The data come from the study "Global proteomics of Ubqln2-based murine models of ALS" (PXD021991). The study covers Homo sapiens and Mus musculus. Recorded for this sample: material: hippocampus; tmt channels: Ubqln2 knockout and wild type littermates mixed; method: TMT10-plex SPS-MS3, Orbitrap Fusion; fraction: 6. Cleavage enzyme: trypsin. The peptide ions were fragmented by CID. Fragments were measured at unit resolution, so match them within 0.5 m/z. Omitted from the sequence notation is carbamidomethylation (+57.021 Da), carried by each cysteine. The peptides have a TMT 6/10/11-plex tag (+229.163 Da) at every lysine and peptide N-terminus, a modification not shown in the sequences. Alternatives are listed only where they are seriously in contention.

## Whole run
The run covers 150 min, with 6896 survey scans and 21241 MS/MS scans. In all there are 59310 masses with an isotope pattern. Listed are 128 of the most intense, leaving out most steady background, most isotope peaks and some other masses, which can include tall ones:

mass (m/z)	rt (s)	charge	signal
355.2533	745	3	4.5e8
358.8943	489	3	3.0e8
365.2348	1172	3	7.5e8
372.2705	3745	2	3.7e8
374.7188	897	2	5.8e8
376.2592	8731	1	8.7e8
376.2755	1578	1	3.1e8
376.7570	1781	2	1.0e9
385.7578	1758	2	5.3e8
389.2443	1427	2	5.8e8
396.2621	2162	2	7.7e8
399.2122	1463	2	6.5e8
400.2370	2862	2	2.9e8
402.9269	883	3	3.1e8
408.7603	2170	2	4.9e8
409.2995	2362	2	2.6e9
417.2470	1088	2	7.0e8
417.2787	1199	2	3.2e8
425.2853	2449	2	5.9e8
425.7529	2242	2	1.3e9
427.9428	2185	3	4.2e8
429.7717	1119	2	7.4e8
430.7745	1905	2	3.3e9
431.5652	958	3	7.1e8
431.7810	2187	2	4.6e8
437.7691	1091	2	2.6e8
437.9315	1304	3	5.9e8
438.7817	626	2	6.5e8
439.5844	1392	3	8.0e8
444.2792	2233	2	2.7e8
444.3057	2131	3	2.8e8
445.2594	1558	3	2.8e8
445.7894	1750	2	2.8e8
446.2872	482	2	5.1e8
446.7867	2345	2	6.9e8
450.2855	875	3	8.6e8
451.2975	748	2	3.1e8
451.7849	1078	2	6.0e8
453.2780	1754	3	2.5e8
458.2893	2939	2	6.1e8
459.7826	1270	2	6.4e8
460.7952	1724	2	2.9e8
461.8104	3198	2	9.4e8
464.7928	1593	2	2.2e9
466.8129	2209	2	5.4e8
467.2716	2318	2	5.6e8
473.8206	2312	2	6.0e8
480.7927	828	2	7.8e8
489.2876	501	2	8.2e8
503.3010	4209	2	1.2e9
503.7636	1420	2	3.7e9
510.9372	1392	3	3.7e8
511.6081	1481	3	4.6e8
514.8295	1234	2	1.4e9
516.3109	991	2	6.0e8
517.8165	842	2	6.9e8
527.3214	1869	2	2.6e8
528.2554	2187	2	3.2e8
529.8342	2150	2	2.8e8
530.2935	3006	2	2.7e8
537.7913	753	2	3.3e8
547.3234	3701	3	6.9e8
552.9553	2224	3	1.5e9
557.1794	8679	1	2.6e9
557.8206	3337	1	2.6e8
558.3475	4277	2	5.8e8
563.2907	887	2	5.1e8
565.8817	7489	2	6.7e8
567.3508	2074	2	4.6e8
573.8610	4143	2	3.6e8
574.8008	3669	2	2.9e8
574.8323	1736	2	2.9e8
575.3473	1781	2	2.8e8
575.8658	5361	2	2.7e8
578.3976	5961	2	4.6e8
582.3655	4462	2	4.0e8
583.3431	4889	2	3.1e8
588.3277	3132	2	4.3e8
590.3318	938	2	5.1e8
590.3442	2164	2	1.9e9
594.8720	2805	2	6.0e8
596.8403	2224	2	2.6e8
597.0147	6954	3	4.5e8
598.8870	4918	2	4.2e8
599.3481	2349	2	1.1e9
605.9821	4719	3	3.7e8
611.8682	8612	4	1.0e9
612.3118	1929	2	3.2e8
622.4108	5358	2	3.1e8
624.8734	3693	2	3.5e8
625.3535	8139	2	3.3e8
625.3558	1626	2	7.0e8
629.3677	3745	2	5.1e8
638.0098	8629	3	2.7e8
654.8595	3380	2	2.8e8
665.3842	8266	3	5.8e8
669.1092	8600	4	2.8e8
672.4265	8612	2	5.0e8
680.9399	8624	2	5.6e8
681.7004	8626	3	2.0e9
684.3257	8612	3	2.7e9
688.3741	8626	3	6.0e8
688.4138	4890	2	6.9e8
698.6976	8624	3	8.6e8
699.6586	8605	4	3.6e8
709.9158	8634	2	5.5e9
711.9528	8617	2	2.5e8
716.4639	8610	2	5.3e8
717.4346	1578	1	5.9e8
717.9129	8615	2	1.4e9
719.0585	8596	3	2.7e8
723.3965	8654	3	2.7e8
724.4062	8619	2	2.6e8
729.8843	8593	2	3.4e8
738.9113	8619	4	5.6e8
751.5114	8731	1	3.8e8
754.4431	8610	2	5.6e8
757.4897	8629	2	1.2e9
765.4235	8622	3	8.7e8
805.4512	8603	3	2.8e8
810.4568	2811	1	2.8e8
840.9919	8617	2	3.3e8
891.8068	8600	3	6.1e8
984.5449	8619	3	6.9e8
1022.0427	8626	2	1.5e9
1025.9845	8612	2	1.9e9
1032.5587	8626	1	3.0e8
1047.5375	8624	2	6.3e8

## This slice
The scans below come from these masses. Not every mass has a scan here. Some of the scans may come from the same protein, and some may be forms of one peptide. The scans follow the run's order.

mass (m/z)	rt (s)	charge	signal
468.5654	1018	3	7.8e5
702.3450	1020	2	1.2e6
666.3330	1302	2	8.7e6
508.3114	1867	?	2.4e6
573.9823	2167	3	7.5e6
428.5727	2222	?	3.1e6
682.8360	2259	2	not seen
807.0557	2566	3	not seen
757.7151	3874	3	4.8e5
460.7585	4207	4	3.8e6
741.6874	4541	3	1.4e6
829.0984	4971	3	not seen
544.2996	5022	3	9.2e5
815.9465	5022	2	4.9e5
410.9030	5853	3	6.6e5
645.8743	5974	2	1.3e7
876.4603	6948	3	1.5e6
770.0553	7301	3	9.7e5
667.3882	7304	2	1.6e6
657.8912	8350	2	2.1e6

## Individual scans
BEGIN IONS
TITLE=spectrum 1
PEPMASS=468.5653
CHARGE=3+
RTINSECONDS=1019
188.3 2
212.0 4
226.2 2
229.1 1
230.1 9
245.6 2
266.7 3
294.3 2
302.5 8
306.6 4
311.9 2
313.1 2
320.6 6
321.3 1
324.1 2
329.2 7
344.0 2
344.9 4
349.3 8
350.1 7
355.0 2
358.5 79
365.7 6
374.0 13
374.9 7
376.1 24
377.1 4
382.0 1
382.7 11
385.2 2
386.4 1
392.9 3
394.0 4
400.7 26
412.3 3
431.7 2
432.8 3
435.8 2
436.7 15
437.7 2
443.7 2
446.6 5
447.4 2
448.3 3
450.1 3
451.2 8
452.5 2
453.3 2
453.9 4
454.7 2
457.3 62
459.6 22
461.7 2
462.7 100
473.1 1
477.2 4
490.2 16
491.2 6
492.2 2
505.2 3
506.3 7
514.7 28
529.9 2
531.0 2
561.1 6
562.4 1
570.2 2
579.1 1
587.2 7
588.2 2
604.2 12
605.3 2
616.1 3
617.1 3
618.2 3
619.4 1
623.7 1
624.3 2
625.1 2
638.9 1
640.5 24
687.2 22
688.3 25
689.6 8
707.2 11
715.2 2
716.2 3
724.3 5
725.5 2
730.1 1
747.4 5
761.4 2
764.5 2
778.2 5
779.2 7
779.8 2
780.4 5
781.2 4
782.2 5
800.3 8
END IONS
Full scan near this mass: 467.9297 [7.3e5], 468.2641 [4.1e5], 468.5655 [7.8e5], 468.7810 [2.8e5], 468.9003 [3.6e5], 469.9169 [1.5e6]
Fragment assignments:
y1 +K	376.1
y2 +N	490.2
y3 +N	604.2
y4++ +C	382.7
b2 +CS	477.2
b4 +YC	800.3
b4++	400.7
b5++ +N	457.3
b6++ +N	514.7
parent-H2O+++	462.7
y1 isotope	377.1
y2 isotope	491.2
y3 isotope	605.3
Interpretation: CSYCNNK
Certainty: 0.95

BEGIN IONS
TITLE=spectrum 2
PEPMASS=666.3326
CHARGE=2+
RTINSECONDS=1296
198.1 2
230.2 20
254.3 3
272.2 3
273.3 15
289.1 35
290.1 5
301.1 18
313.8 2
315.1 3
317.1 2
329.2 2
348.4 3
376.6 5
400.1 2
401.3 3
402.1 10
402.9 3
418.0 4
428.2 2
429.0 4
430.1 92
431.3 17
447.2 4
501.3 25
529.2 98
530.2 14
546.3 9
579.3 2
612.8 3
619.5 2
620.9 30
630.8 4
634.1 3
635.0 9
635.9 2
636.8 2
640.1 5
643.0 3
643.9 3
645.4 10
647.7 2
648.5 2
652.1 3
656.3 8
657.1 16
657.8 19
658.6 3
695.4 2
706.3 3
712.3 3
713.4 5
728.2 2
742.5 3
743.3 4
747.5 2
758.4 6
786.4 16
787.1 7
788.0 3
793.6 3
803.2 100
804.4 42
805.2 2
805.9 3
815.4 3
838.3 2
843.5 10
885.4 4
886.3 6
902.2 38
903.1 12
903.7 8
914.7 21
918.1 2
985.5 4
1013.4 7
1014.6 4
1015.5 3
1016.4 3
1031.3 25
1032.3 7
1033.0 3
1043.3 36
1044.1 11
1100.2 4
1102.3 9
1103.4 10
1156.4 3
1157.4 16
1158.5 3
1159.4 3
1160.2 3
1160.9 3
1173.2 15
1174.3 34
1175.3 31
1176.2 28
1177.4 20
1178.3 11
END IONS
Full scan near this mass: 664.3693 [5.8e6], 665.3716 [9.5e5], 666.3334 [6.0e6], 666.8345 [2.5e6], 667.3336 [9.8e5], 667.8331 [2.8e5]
Fragment assignments:
y3 +GGR	289.1
y6 +GAE	546.3
y8 +PC	803.2
y9 +V	902.2
y10 +E	1031.3
b1 +A	301.1
b2 +E	430.1
b3 +V	529.2
b5 +PC	786.4
b8 +GAE	1043.3
b10 +GG	1157.4
y4-H2O	400.1
y9-NH3	885.4
y10-H2O	1013.4
a2	402.1
a3	501.3
parent-H2O++	657.1
b2 isotope	431.3
b3 isotope	530.2
y8 isotope	804.4
y9 isotope	903.1
y10 isotope	1032.3
b8 isotope	1044.1
b10 isotope	1158.5
Interpretation: AEVPCGAEGGR
Certainty: 0.99

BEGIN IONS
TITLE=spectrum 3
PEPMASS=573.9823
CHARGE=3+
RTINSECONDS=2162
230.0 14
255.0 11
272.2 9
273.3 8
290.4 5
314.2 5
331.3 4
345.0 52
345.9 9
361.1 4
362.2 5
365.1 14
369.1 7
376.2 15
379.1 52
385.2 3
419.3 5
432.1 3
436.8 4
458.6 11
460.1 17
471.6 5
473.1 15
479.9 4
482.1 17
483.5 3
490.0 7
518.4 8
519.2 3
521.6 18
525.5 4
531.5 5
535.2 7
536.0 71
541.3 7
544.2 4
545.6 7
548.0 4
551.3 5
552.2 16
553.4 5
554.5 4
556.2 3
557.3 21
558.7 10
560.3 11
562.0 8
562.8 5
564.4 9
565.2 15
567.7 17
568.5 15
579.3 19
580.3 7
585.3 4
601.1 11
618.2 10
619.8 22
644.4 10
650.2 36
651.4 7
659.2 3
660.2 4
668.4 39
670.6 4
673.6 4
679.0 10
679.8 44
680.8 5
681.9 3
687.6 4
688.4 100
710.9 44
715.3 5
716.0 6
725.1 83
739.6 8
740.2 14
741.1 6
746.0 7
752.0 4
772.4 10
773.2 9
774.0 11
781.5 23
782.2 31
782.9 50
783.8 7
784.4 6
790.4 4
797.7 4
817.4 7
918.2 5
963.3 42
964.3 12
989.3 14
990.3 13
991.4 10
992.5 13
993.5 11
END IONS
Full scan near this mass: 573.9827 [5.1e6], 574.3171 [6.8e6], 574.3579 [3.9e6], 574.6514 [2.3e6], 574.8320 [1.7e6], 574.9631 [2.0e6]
Fragment assignments:
y3 +IPR	385.2
y4 +P	482.1
y5 +P	579.3
y6 +A	650.2
y9 +PSE	963.3
y10++ +R	560.3
y12++ +QQ	688.4
b1 +D	345.0
b2 +Q	473.1
b3 +Q	601.1
b4++ +R	379.1
b7++ +PSE	536.0
b9++ +AP	619.8
b10++ +P	668.4
b11++ +I	725.1
b4-NH3	740.2
y5 isotope	580.3
y6 isotope	651.4
b4-NH3 isotope	741.1
y9 isotope	964.3
Interpretation: DQQRPSEAPPIPR
Certainty: 0.99

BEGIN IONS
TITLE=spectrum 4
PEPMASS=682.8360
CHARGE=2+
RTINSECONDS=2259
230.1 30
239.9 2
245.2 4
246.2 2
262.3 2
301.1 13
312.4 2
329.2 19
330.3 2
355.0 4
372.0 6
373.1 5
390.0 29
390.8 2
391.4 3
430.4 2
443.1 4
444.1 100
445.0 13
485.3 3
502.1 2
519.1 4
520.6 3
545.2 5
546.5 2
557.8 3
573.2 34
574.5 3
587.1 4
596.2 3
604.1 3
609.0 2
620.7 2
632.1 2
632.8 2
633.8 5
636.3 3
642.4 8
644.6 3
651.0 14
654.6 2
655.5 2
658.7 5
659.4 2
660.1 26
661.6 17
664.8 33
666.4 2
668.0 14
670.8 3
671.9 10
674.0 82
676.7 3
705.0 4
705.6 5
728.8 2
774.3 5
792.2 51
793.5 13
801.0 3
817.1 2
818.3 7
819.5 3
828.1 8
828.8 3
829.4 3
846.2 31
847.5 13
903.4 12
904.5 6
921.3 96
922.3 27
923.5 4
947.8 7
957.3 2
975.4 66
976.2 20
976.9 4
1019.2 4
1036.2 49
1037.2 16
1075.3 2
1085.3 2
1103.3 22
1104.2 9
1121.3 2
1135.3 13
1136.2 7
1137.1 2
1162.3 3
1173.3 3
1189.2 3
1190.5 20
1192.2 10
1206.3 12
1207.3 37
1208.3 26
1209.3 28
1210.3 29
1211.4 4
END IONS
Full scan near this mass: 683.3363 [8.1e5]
Fragment assignments:
y3 +QSR	390.0
y4 +E	519.1
y6 +SW	792.2
y7 +E	921.3
y8 +D	1036.2
b1 +V	329.2
b2 +D	444.1
b3 +E	573.2
b4 +S	660.1
b5 +W	846.2
b6 +E	975.4
b7 +Q	1103.3
b8 +S	1190.5
y4-NH3	502.1
y7-H2O	903.4
b6-H2O	957.3
b7-H2O	1085.3
b8-NH3	1173.3
a1	301.1
a3	545.2
a5	818.3
parent-H2O++	674.0
b2 isotope	445.0
y7-H2O isotope	904.5
y7 isotope	922.3
b6 isotope	976.2
y8 isotope	1037.2
b7 isotope	1104.2
Interpretation: VDESWEQSR
Certainty: 0.99

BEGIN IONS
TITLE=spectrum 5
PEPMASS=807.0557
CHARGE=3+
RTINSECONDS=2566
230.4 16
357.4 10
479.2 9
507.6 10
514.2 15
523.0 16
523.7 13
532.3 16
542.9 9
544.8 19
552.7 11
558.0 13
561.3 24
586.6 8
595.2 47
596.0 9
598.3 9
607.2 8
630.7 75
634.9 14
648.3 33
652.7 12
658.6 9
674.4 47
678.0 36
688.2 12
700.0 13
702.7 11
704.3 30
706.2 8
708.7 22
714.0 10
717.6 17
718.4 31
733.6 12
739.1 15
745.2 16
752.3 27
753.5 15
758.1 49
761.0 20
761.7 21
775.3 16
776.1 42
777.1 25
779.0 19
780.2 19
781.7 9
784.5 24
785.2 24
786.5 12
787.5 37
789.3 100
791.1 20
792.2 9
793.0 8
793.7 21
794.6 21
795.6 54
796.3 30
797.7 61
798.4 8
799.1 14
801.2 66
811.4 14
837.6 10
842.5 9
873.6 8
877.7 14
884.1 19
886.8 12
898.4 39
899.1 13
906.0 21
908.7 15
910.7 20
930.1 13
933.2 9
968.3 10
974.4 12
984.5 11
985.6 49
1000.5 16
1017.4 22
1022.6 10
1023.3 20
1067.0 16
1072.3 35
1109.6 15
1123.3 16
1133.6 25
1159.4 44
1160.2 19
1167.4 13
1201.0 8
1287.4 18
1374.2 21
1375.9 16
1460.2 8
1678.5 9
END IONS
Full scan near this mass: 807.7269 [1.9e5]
Fragment assignments:
y5	561.3
y6 +S	648.3
y7 +Y	811.4
y8 +S	898.4
y9 +S	985.6
y10 +S	1072.3
y11 +S	1159.4
y13 +GA	1287.4
y14++ +S	688.2
y16++ +SE	795.6
b10++	595.2
b11++ +A	630.7
b12++ +S	674.4
b14++ +SS	761.7
b17++ +SYS	930.1
b21++	1123.3
y15++ or b14-H2O++	752.3
y21++ or a8	1017.4
parent-H2O+++	801.2
y11 isotope	1160.2
Interpretation: RDGALSSESGASSSSYSGESLR
Certainty: 0.99

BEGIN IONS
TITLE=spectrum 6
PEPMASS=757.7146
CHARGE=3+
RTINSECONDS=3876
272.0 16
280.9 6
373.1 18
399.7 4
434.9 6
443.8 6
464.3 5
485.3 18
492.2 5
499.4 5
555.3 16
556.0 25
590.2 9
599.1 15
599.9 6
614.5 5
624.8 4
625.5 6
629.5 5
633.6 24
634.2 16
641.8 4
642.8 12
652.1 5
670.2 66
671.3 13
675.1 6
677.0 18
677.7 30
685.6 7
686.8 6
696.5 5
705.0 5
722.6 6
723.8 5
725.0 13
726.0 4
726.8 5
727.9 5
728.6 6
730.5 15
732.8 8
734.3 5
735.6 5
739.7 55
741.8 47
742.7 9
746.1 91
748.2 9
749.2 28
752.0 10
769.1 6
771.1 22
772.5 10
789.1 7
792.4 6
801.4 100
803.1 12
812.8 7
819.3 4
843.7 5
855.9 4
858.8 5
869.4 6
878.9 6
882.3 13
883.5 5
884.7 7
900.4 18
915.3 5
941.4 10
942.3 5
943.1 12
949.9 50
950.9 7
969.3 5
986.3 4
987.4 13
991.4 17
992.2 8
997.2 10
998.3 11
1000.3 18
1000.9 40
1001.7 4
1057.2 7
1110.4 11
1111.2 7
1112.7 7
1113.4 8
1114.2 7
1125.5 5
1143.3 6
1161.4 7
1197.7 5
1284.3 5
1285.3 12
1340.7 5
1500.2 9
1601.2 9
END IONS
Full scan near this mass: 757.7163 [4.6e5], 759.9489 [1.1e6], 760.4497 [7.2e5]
Fragment assignments:
y2 +PR	272.0
y3 +T	373.1
y6 +PEA	670.2
y7 +T	771.1
y8 +E	900.4
y9 +S	987.4
y11 +SS	1161.4
b3 +PSA	485.3
b7	869.4
b8 +Q	997.2
b9 +L	1110.4
b10++ +S	599.1
b11++ +S	642.8
b14++ +SET	801.4
b17++ +PEA	949.9
b18++ +T	1000.9
y6-H2O	652.1
y8-H2O	882.3
b10-H2O++	590.2
b13-H2O++	741.8
b18-H2O++	991.4
y5-NH3 or b9++	556.0
parent-H2O+++	752.0
y6 isotope	671.3
y8-H2O isotope	883.5
Interpretation: PSAPESAQLSSSETPEATPR
Certainty: 0.99

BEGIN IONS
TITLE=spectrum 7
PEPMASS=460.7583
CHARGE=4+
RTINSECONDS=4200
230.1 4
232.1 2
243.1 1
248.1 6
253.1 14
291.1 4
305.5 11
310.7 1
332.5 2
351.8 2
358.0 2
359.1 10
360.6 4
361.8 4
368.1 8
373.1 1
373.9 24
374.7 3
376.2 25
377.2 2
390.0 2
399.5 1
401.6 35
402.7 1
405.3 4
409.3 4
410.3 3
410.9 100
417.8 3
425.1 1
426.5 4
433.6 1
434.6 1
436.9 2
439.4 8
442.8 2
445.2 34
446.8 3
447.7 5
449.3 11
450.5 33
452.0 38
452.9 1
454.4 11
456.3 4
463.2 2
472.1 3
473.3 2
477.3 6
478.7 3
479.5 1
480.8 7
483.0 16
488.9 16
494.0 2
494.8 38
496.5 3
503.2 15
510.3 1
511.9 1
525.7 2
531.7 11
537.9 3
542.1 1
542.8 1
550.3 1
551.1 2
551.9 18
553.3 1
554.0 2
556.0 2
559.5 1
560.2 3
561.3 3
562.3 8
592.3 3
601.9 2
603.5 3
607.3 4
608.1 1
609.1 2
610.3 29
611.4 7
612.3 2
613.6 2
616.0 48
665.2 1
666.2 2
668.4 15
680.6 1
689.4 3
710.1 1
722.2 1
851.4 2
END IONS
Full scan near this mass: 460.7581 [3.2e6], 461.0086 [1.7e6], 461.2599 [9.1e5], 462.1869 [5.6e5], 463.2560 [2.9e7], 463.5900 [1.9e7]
Fragment assignments:
y1 +K	376.2
y3 +FS	610.3
y7+++	373.9
b1 +E	359.1
b2 +L	472.1
b7++	551.9
b8++ +Q	616.0
b8+++	410.9
b9++ +F	689.4
y2-H2O	445.2
b3++ or y3++	305.5
b6++ or y10+++	494.8
y1 isotope	377.2
y3 isotope	611.4
Interpretation: ELHLEHNQFSK
Certainty: 0.99

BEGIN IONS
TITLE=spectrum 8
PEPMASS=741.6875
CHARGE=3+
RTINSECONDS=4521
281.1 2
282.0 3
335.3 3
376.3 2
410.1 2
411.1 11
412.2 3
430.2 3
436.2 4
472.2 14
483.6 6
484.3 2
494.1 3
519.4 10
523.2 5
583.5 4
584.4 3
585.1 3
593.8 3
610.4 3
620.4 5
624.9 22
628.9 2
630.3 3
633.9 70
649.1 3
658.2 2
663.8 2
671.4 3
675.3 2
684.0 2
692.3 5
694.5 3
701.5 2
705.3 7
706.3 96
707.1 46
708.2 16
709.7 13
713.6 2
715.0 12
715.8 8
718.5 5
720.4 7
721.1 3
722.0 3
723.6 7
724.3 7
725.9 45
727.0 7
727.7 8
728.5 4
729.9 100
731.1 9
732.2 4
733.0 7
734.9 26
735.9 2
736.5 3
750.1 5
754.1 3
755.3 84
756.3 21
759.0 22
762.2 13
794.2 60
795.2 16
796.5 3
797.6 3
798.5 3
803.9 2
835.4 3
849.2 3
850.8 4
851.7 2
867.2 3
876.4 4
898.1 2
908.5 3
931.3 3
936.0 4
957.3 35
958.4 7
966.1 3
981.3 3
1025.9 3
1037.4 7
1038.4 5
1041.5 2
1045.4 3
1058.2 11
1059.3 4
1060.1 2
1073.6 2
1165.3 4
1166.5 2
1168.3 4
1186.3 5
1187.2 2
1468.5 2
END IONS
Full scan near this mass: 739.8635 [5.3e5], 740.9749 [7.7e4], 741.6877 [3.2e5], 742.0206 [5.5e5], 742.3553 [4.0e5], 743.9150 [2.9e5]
Fragment assignments:
y3 +TCR	436.2
y4 +S	523.2
y7 +SPS	794.2
y8 +Y	957.3
y9 +T	1058.2
y10++ +Q	593.8
y14	1468.5
y14++	734.9
y16++ +PW	876.4
b4	472.2
b6 +PW	755.3
b10	1037.4
b10++	519.4
b12++ +QT	633.9
b13++ +Y	715.0
b14++ +S	759.0
b16++ +PS	850.8
y14-H2O++	725.9
b12-H2O++	624.9
b13-H2O++	706.3
b6 isotope	756.3
y7 isotope	795.2
y8 isotope	958.4
b10 isotope	1038.4
y9 isotope	1059.3
Interpretation: GGGAPWPGGAQTYSPSSTCR
Certainty: 0.99

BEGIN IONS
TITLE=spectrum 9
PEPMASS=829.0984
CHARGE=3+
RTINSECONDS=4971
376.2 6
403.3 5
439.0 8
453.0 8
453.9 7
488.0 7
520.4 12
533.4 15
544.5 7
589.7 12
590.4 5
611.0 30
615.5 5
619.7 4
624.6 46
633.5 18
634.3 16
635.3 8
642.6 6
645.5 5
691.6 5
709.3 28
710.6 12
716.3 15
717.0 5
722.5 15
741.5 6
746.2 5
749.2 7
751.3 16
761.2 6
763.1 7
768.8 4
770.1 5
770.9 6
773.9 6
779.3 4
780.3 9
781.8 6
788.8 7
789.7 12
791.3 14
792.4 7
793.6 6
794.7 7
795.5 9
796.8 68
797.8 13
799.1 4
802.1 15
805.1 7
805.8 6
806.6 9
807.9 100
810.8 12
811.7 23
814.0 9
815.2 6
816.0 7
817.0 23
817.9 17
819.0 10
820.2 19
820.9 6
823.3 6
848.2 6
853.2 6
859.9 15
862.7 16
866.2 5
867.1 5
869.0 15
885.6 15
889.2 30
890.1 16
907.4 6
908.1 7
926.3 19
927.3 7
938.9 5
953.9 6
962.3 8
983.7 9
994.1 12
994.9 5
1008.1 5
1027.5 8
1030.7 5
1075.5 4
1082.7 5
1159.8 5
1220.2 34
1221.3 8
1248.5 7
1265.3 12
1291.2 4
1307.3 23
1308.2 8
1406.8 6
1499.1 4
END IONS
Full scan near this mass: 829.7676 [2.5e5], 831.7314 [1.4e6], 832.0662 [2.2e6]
Fragment assignments:
y1 +K	376.2
y5	749.2
y6 +A	820.2
y7 +S	907.4
y8 +S	994.1
y10 +PE	1220.2
y10++	611.0
y11 +S	1307.3
y12++ +L	710.6
y13++ +C	791.3
y15++ +PV	889.2
b4	709.3
b7++ +PVC	533.4
b8++ +L	589.7
b9 +S	1265.3
b9++	633.5
b11++ +PE	746.2
b12++ +S	789.7
b14++ +SA	869.0
b15++ +D	926.3
b16++ +N	983.7
b14-H2O++	859.9
b9-H2O++ or b9-NH3++	624.6
y8 isotope	994.9
y10 isotope	1221.3
y11 isotope	1308.2
Interpretation: LQTHPVCLSPESSADNSGK
Certainty: 0.99

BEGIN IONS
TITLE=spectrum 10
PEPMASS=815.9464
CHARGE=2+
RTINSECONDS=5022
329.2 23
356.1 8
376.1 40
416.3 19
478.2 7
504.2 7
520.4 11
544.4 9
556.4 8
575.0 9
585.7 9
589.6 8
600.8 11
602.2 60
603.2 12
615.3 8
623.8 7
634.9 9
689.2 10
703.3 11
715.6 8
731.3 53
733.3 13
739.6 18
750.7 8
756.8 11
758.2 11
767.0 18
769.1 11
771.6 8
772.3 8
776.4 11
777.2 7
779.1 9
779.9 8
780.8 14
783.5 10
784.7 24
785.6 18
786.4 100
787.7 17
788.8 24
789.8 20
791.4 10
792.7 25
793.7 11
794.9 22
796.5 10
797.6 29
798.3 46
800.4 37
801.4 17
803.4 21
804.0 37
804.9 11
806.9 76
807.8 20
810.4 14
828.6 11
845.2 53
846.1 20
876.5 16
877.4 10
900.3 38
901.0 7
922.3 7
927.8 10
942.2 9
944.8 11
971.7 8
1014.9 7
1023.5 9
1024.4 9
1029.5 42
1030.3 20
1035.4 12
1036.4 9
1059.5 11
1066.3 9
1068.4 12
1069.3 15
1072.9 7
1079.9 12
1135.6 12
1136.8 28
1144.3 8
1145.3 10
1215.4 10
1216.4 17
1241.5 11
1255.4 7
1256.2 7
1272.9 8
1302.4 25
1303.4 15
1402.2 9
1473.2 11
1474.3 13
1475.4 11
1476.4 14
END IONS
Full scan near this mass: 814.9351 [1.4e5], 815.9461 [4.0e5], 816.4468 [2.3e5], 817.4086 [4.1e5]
Fragment assignments:
y1 +K	376.1
y4 +SPE	689.2
y5 +P	786.4
y6 +N	900.3
y7 +E	1029.5
y8 +W	1215.4
y9 +S	1302.4
b1 +V	329.2
b2 +S	416.3
b4 +WE	731.3
b5 +N	845.2
b9	1255.4
a4	703.3
y3 or b3	602.2
parent-H2O++	806.9
b5 isotope	846.1
y7 isotope	1030.3
y9 isotope	1303.4
Interpretation: VSWENPSPEK
Certainty: 0.99

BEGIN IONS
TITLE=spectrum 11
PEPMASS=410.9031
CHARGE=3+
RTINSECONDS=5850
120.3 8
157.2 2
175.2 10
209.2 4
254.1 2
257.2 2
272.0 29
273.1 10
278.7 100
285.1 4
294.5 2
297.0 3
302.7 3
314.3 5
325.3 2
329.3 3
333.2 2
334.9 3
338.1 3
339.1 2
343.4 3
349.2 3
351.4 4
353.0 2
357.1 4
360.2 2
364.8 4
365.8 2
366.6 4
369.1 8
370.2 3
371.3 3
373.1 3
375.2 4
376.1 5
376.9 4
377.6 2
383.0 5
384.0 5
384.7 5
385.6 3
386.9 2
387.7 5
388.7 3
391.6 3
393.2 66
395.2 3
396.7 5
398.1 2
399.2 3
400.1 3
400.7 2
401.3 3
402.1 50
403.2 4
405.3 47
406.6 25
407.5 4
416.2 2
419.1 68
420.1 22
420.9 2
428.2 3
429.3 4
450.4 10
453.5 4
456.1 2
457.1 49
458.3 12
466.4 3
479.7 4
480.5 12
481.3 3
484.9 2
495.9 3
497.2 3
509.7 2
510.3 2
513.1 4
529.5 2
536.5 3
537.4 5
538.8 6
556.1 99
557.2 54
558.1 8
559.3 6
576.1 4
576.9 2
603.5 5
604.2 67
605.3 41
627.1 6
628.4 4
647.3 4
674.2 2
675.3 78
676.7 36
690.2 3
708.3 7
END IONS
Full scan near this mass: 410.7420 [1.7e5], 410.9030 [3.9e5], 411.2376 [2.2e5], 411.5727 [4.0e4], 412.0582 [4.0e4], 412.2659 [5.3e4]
Fragment assignments:
y1 +R	175.2
y2 +P	272.0
y3 +F	419.1
y4 +H	556.1
y4++	278.7
y5 +A	627.1
b2 +IN	457.1
b3 +F	604.2
b4 +A	675.3
b5++ +H	406.6
b6++ +F	480.5
y3-NH3	402.1
y3-NH3 isotope	403.2
y3 isotope	420.1
b2 isotope	458.3
Interpretation: INFAHFPR
Certainty: 0.99

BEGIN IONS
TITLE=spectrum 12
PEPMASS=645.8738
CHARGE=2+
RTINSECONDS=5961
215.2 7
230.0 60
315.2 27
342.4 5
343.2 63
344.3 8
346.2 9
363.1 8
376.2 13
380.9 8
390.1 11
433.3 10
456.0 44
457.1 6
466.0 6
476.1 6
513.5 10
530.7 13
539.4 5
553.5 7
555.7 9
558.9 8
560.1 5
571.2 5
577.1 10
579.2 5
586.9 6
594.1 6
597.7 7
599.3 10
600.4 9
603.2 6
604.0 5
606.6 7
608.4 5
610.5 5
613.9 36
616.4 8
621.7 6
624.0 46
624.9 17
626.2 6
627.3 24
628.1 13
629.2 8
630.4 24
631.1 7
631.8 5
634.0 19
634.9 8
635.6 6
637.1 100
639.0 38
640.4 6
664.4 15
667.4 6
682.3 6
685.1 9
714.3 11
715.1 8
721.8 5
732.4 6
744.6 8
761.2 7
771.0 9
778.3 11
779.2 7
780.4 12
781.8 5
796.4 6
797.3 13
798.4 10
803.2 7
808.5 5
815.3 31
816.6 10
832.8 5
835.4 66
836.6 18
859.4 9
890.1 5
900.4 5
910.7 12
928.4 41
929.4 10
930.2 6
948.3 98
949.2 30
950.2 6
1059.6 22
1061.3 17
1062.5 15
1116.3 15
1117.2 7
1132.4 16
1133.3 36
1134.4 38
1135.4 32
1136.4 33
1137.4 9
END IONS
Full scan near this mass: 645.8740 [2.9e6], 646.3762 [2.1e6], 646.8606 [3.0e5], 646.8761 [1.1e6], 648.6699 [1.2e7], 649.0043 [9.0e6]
Fragment assignments:
y3 +MGR	363.1
y4 +L	476.1
y5 +T	577.1
y6 +S	664.4
y7 +N	778.3
y8 +G	835.4
y9 +L	948.3
b1 +I	343.2
b2 +L	456.0
b3 +G	513.5
b4 +N	627.3
b5 +S	714.3
b6 +T	815.3
b7 +L	928.4
b8 +M	1059.6
b9 +G	1116.3
y7-NH3	761.2
b4-NH3	610.5
b6-H2O	797.3
a1	315.2
a4	599.3
parent-H2O++	637.1
b2 isotope	457.1
b4 isotope	628.1
y7 isotope	779.2
b7 isotope	929.4
y9 isotope	949.2
b9 isotope	1117.2
Interpretation: ILGNSTLMGR
Certainty: 0.99

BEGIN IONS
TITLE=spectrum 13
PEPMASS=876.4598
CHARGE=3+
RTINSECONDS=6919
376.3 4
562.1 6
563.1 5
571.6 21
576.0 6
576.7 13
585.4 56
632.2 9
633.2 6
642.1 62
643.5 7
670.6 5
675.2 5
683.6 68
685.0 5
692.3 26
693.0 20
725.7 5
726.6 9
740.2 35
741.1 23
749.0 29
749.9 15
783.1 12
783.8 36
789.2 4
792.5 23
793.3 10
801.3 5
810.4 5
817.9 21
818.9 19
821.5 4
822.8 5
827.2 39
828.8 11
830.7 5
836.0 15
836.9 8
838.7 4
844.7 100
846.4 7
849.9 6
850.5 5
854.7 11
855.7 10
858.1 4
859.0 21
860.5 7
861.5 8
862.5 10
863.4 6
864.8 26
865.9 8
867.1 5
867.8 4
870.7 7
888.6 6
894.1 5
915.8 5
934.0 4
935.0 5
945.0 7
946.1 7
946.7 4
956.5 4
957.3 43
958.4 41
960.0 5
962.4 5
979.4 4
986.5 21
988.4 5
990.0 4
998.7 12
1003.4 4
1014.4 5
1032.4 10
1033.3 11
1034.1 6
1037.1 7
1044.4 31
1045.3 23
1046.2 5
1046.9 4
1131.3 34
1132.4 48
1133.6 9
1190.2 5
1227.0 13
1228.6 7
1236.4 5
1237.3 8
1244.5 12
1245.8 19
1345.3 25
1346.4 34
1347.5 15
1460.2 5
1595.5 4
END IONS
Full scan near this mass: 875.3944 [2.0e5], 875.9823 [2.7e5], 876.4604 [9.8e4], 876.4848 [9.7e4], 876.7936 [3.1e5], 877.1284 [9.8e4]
Fragment assignments:
y5	632.2
y8 +PVE	957.3
y9 +S	1044.4
y10 +S	1131.3
y11 +L	1244.5
y12 +T	1345.3
y14 +HL	1595.5
y18++	979.4
b9	1032.4
b10++ +H	585.4
b11++ +L	642.1
b12++ +T	692.3
b13++ +L	749.0
b14++ +S	792.5
b15++ +S	836.0
b17++ +PV	934.0
b22++	1227.0
b9-H2O	1014.4
b12-H2O++ or b12-NH3++	683.6
b13-H2O++ or b13-NH3++	740.2
b15-H2O++ or b15-NH3++	827.2
b18++ or y19-H2O++	998.7
y9 isotope	1045.3
Interpretation: TQGPGAFGSHLTLSSPVETEQVR
Certainty: 0.99

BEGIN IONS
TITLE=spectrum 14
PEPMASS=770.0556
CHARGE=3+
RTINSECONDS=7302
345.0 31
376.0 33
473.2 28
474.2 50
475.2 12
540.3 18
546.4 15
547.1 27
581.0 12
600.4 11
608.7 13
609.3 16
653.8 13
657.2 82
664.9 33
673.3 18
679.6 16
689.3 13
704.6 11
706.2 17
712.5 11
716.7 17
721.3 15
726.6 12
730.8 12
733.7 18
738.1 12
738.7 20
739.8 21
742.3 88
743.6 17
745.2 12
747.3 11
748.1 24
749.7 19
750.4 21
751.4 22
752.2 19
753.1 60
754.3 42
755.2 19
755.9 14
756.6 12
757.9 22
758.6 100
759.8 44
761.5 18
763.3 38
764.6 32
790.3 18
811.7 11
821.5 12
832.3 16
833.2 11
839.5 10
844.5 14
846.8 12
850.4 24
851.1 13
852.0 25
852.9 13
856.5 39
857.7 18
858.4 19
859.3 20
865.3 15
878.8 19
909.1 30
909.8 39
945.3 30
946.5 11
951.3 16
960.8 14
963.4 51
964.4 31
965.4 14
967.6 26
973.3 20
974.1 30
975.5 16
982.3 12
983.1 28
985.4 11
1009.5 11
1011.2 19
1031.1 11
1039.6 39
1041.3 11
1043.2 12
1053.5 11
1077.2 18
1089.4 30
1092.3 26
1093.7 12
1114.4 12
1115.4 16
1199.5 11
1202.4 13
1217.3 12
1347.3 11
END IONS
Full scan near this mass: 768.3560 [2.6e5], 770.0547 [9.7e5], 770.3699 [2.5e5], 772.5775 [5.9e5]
Fragment assignments:
y3 +LGR	345.0
y4 +E	474.2
y9	973.3
y11++ +QD	608.7
y12++ +E	673.3
b5	763.3
b6 +S	850.4
b7 +I	963.4
b16++	982.3
b7-H2O	945.3
b15-H2O++	909.1
y8 or y16++	858.4
y4 isotope	475.2
b7-H2O isotope	946.5
b7 isotope	964.4
Interpretation: AYEAVSIEQDDSPSLELGR
Certainty: 0.90

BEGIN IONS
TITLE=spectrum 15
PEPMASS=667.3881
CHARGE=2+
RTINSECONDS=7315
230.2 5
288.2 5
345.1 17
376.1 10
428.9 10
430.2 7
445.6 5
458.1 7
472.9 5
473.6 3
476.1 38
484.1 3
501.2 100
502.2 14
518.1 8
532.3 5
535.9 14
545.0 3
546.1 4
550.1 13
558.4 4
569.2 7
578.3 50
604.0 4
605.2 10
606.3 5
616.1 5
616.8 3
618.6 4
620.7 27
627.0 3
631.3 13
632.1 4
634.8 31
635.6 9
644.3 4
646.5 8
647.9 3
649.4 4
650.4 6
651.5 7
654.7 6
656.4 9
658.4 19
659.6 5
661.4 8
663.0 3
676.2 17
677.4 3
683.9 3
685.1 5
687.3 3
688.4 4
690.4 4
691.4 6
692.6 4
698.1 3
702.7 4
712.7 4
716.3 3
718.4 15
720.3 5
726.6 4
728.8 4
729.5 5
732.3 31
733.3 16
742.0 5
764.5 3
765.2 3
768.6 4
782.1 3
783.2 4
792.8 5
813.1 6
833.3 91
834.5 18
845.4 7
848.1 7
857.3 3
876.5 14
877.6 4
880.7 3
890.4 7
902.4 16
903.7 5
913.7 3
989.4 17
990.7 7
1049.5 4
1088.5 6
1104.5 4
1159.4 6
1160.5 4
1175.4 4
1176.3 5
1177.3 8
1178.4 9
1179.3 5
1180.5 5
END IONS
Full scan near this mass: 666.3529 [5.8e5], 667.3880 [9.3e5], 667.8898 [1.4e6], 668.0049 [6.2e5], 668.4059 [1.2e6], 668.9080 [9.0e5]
Fragment assignments:
y5	501.2
y8 +FID	876.5
b2 +DI	458.1
b3 +F	605.2
b4 +I	718.4
b5 +D	833.3
b6 +G	890.4
b8 +VV	1088.5
y5-NH3	484.1
a4	690.4
b1 or y3	345.1
y9 or b7	989.4
parent-H2O++	658.4
y5 isotope	502.2
b3 isotope	606.3
y8 isotope	877.6
Interpretation: DIFIDGVVAR
Certainty: 0.99

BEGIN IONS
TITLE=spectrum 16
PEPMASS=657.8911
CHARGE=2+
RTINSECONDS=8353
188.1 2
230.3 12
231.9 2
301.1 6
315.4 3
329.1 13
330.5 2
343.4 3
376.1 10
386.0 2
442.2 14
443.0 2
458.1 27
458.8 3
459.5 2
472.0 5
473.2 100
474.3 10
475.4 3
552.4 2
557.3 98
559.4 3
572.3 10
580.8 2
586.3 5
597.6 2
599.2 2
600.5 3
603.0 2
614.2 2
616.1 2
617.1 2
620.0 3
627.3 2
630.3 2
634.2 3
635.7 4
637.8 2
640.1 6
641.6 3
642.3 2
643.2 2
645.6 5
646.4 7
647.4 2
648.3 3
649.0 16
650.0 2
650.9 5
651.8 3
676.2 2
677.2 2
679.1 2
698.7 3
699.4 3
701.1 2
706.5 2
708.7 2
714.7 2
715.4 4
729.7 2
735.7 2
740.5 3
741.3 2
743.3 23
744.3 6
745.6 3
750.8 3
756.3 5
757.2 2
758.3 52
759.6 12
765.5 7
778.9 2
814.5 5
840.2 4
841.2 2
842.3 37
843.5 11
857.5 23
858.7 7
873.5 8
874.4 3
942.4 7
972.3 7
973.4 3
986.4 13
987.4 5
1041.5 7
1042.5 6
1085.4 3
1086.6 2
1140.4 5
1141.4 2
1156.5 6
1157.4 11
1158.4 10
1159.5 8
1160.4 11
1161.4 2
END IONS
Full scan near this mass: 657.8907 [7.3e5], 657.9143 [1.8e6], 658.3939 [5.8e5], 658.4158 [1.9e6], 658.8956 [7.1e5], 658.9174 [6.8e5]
Fragment assignments:
y4	559.4
y7 +QLG	857.5
y8 +D	972.3
b2 +LD	458.1
b3 +Q	586.3
b4 +L	699.4
b5 +G	756.3
b6 +W	942.4
b7 +V	1041.5
b8 +V	1140.4
parent-H2O++	649.0
b5 isotope	757.2
y7 isotope	858.7
y8 isotope	973.4
b7 isotope	1042.5
b8 isotope	1141.4
Interpretation: LDQLGWVVR
Certainty: 0.90

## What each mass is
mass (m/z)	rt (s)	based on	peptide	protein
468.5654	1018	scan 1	CSYCNNK	Lima1
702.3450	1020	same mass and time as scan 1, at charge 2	CSYCNNK	Lima1
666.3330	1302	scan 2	AEVPCGAEGGR	Ccdc177
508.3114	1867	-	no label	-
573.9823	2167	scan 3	DQQRPSEAPPIPR	Rin1
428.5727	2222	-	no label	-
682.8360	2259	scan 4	VDESWEQSR	Rimbp2
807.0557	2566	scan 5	RDGALSSESGASSSSYSGESLR	Ccdc177
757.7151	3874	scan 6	PSAPESAQLSSSETPEATPR	Plekho2
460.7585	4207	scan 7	ELHLEHNQFSK	Lrrtm4 (or a close relative)
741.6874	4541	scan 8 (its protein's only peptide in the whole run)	GGGAPWPGGAQTYSPSSTCR	Mtss2 (rests on one peptide)
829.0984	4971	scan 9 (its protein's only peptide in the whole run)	LQTHPVCLSPESSADNSGK	Itpkc (rests on one peptide)
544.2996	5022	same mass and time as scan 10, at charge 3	VSWENPSPEK	Plekho2
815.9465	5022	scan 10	VSWENPSPEK	Plekho2
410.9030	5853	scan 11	INFAHFPR	Lrrtm4
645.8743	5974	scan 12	ILGNSTLMGR	Rimbp2
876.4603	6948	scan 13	TQGPGAFGSHLTLSSPVETEQVR	Rin1
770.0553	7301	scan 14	AYEAVSIEQDDSPSLELGR	Lrrtm4
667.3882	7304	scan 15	DIFIDGVVAR	Dis3l2
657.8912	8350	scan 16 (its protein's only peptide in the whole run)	LDQLGWVVR	Rtn2 (rests on one peptide)

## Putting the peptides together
- Scans 2 and 5: 2 peptides of Coiled-coil domain-containing protein 177 (Ccdc177, Q3UHB8). These scans cover residues 52-62 and 239-260 of its 706 residues.
- Scans 3 and 13: 2 peptides of Ras and Rab interactor 1 (Rin1, Q921Q7). These scans cover residues 181-193 and 463-485 of its 763 residues.
- Scans 4 and 12: 2 peptides of RIMS-binding protein 2 (Rimbp2, Q80U40). These scans cover residues 633-641 and 804-813 of its 1072 residues.
- Scans 6 and 10: 2 peptides of Pleckstrin homology domain-containing family O member 2 (Plekho2, Q8K124). These scans cover residues 273-302 of its 495 residues.
- Scans 7, 11 and 14: 3 peptides of Leucine-rich repeat transmembrane neuronal protein 4 (Lrrtm4, Q80XG9). These scans cover residues 209-227 and 549-567 of its 590 residues. 1 of the peptides could also come from a close relative.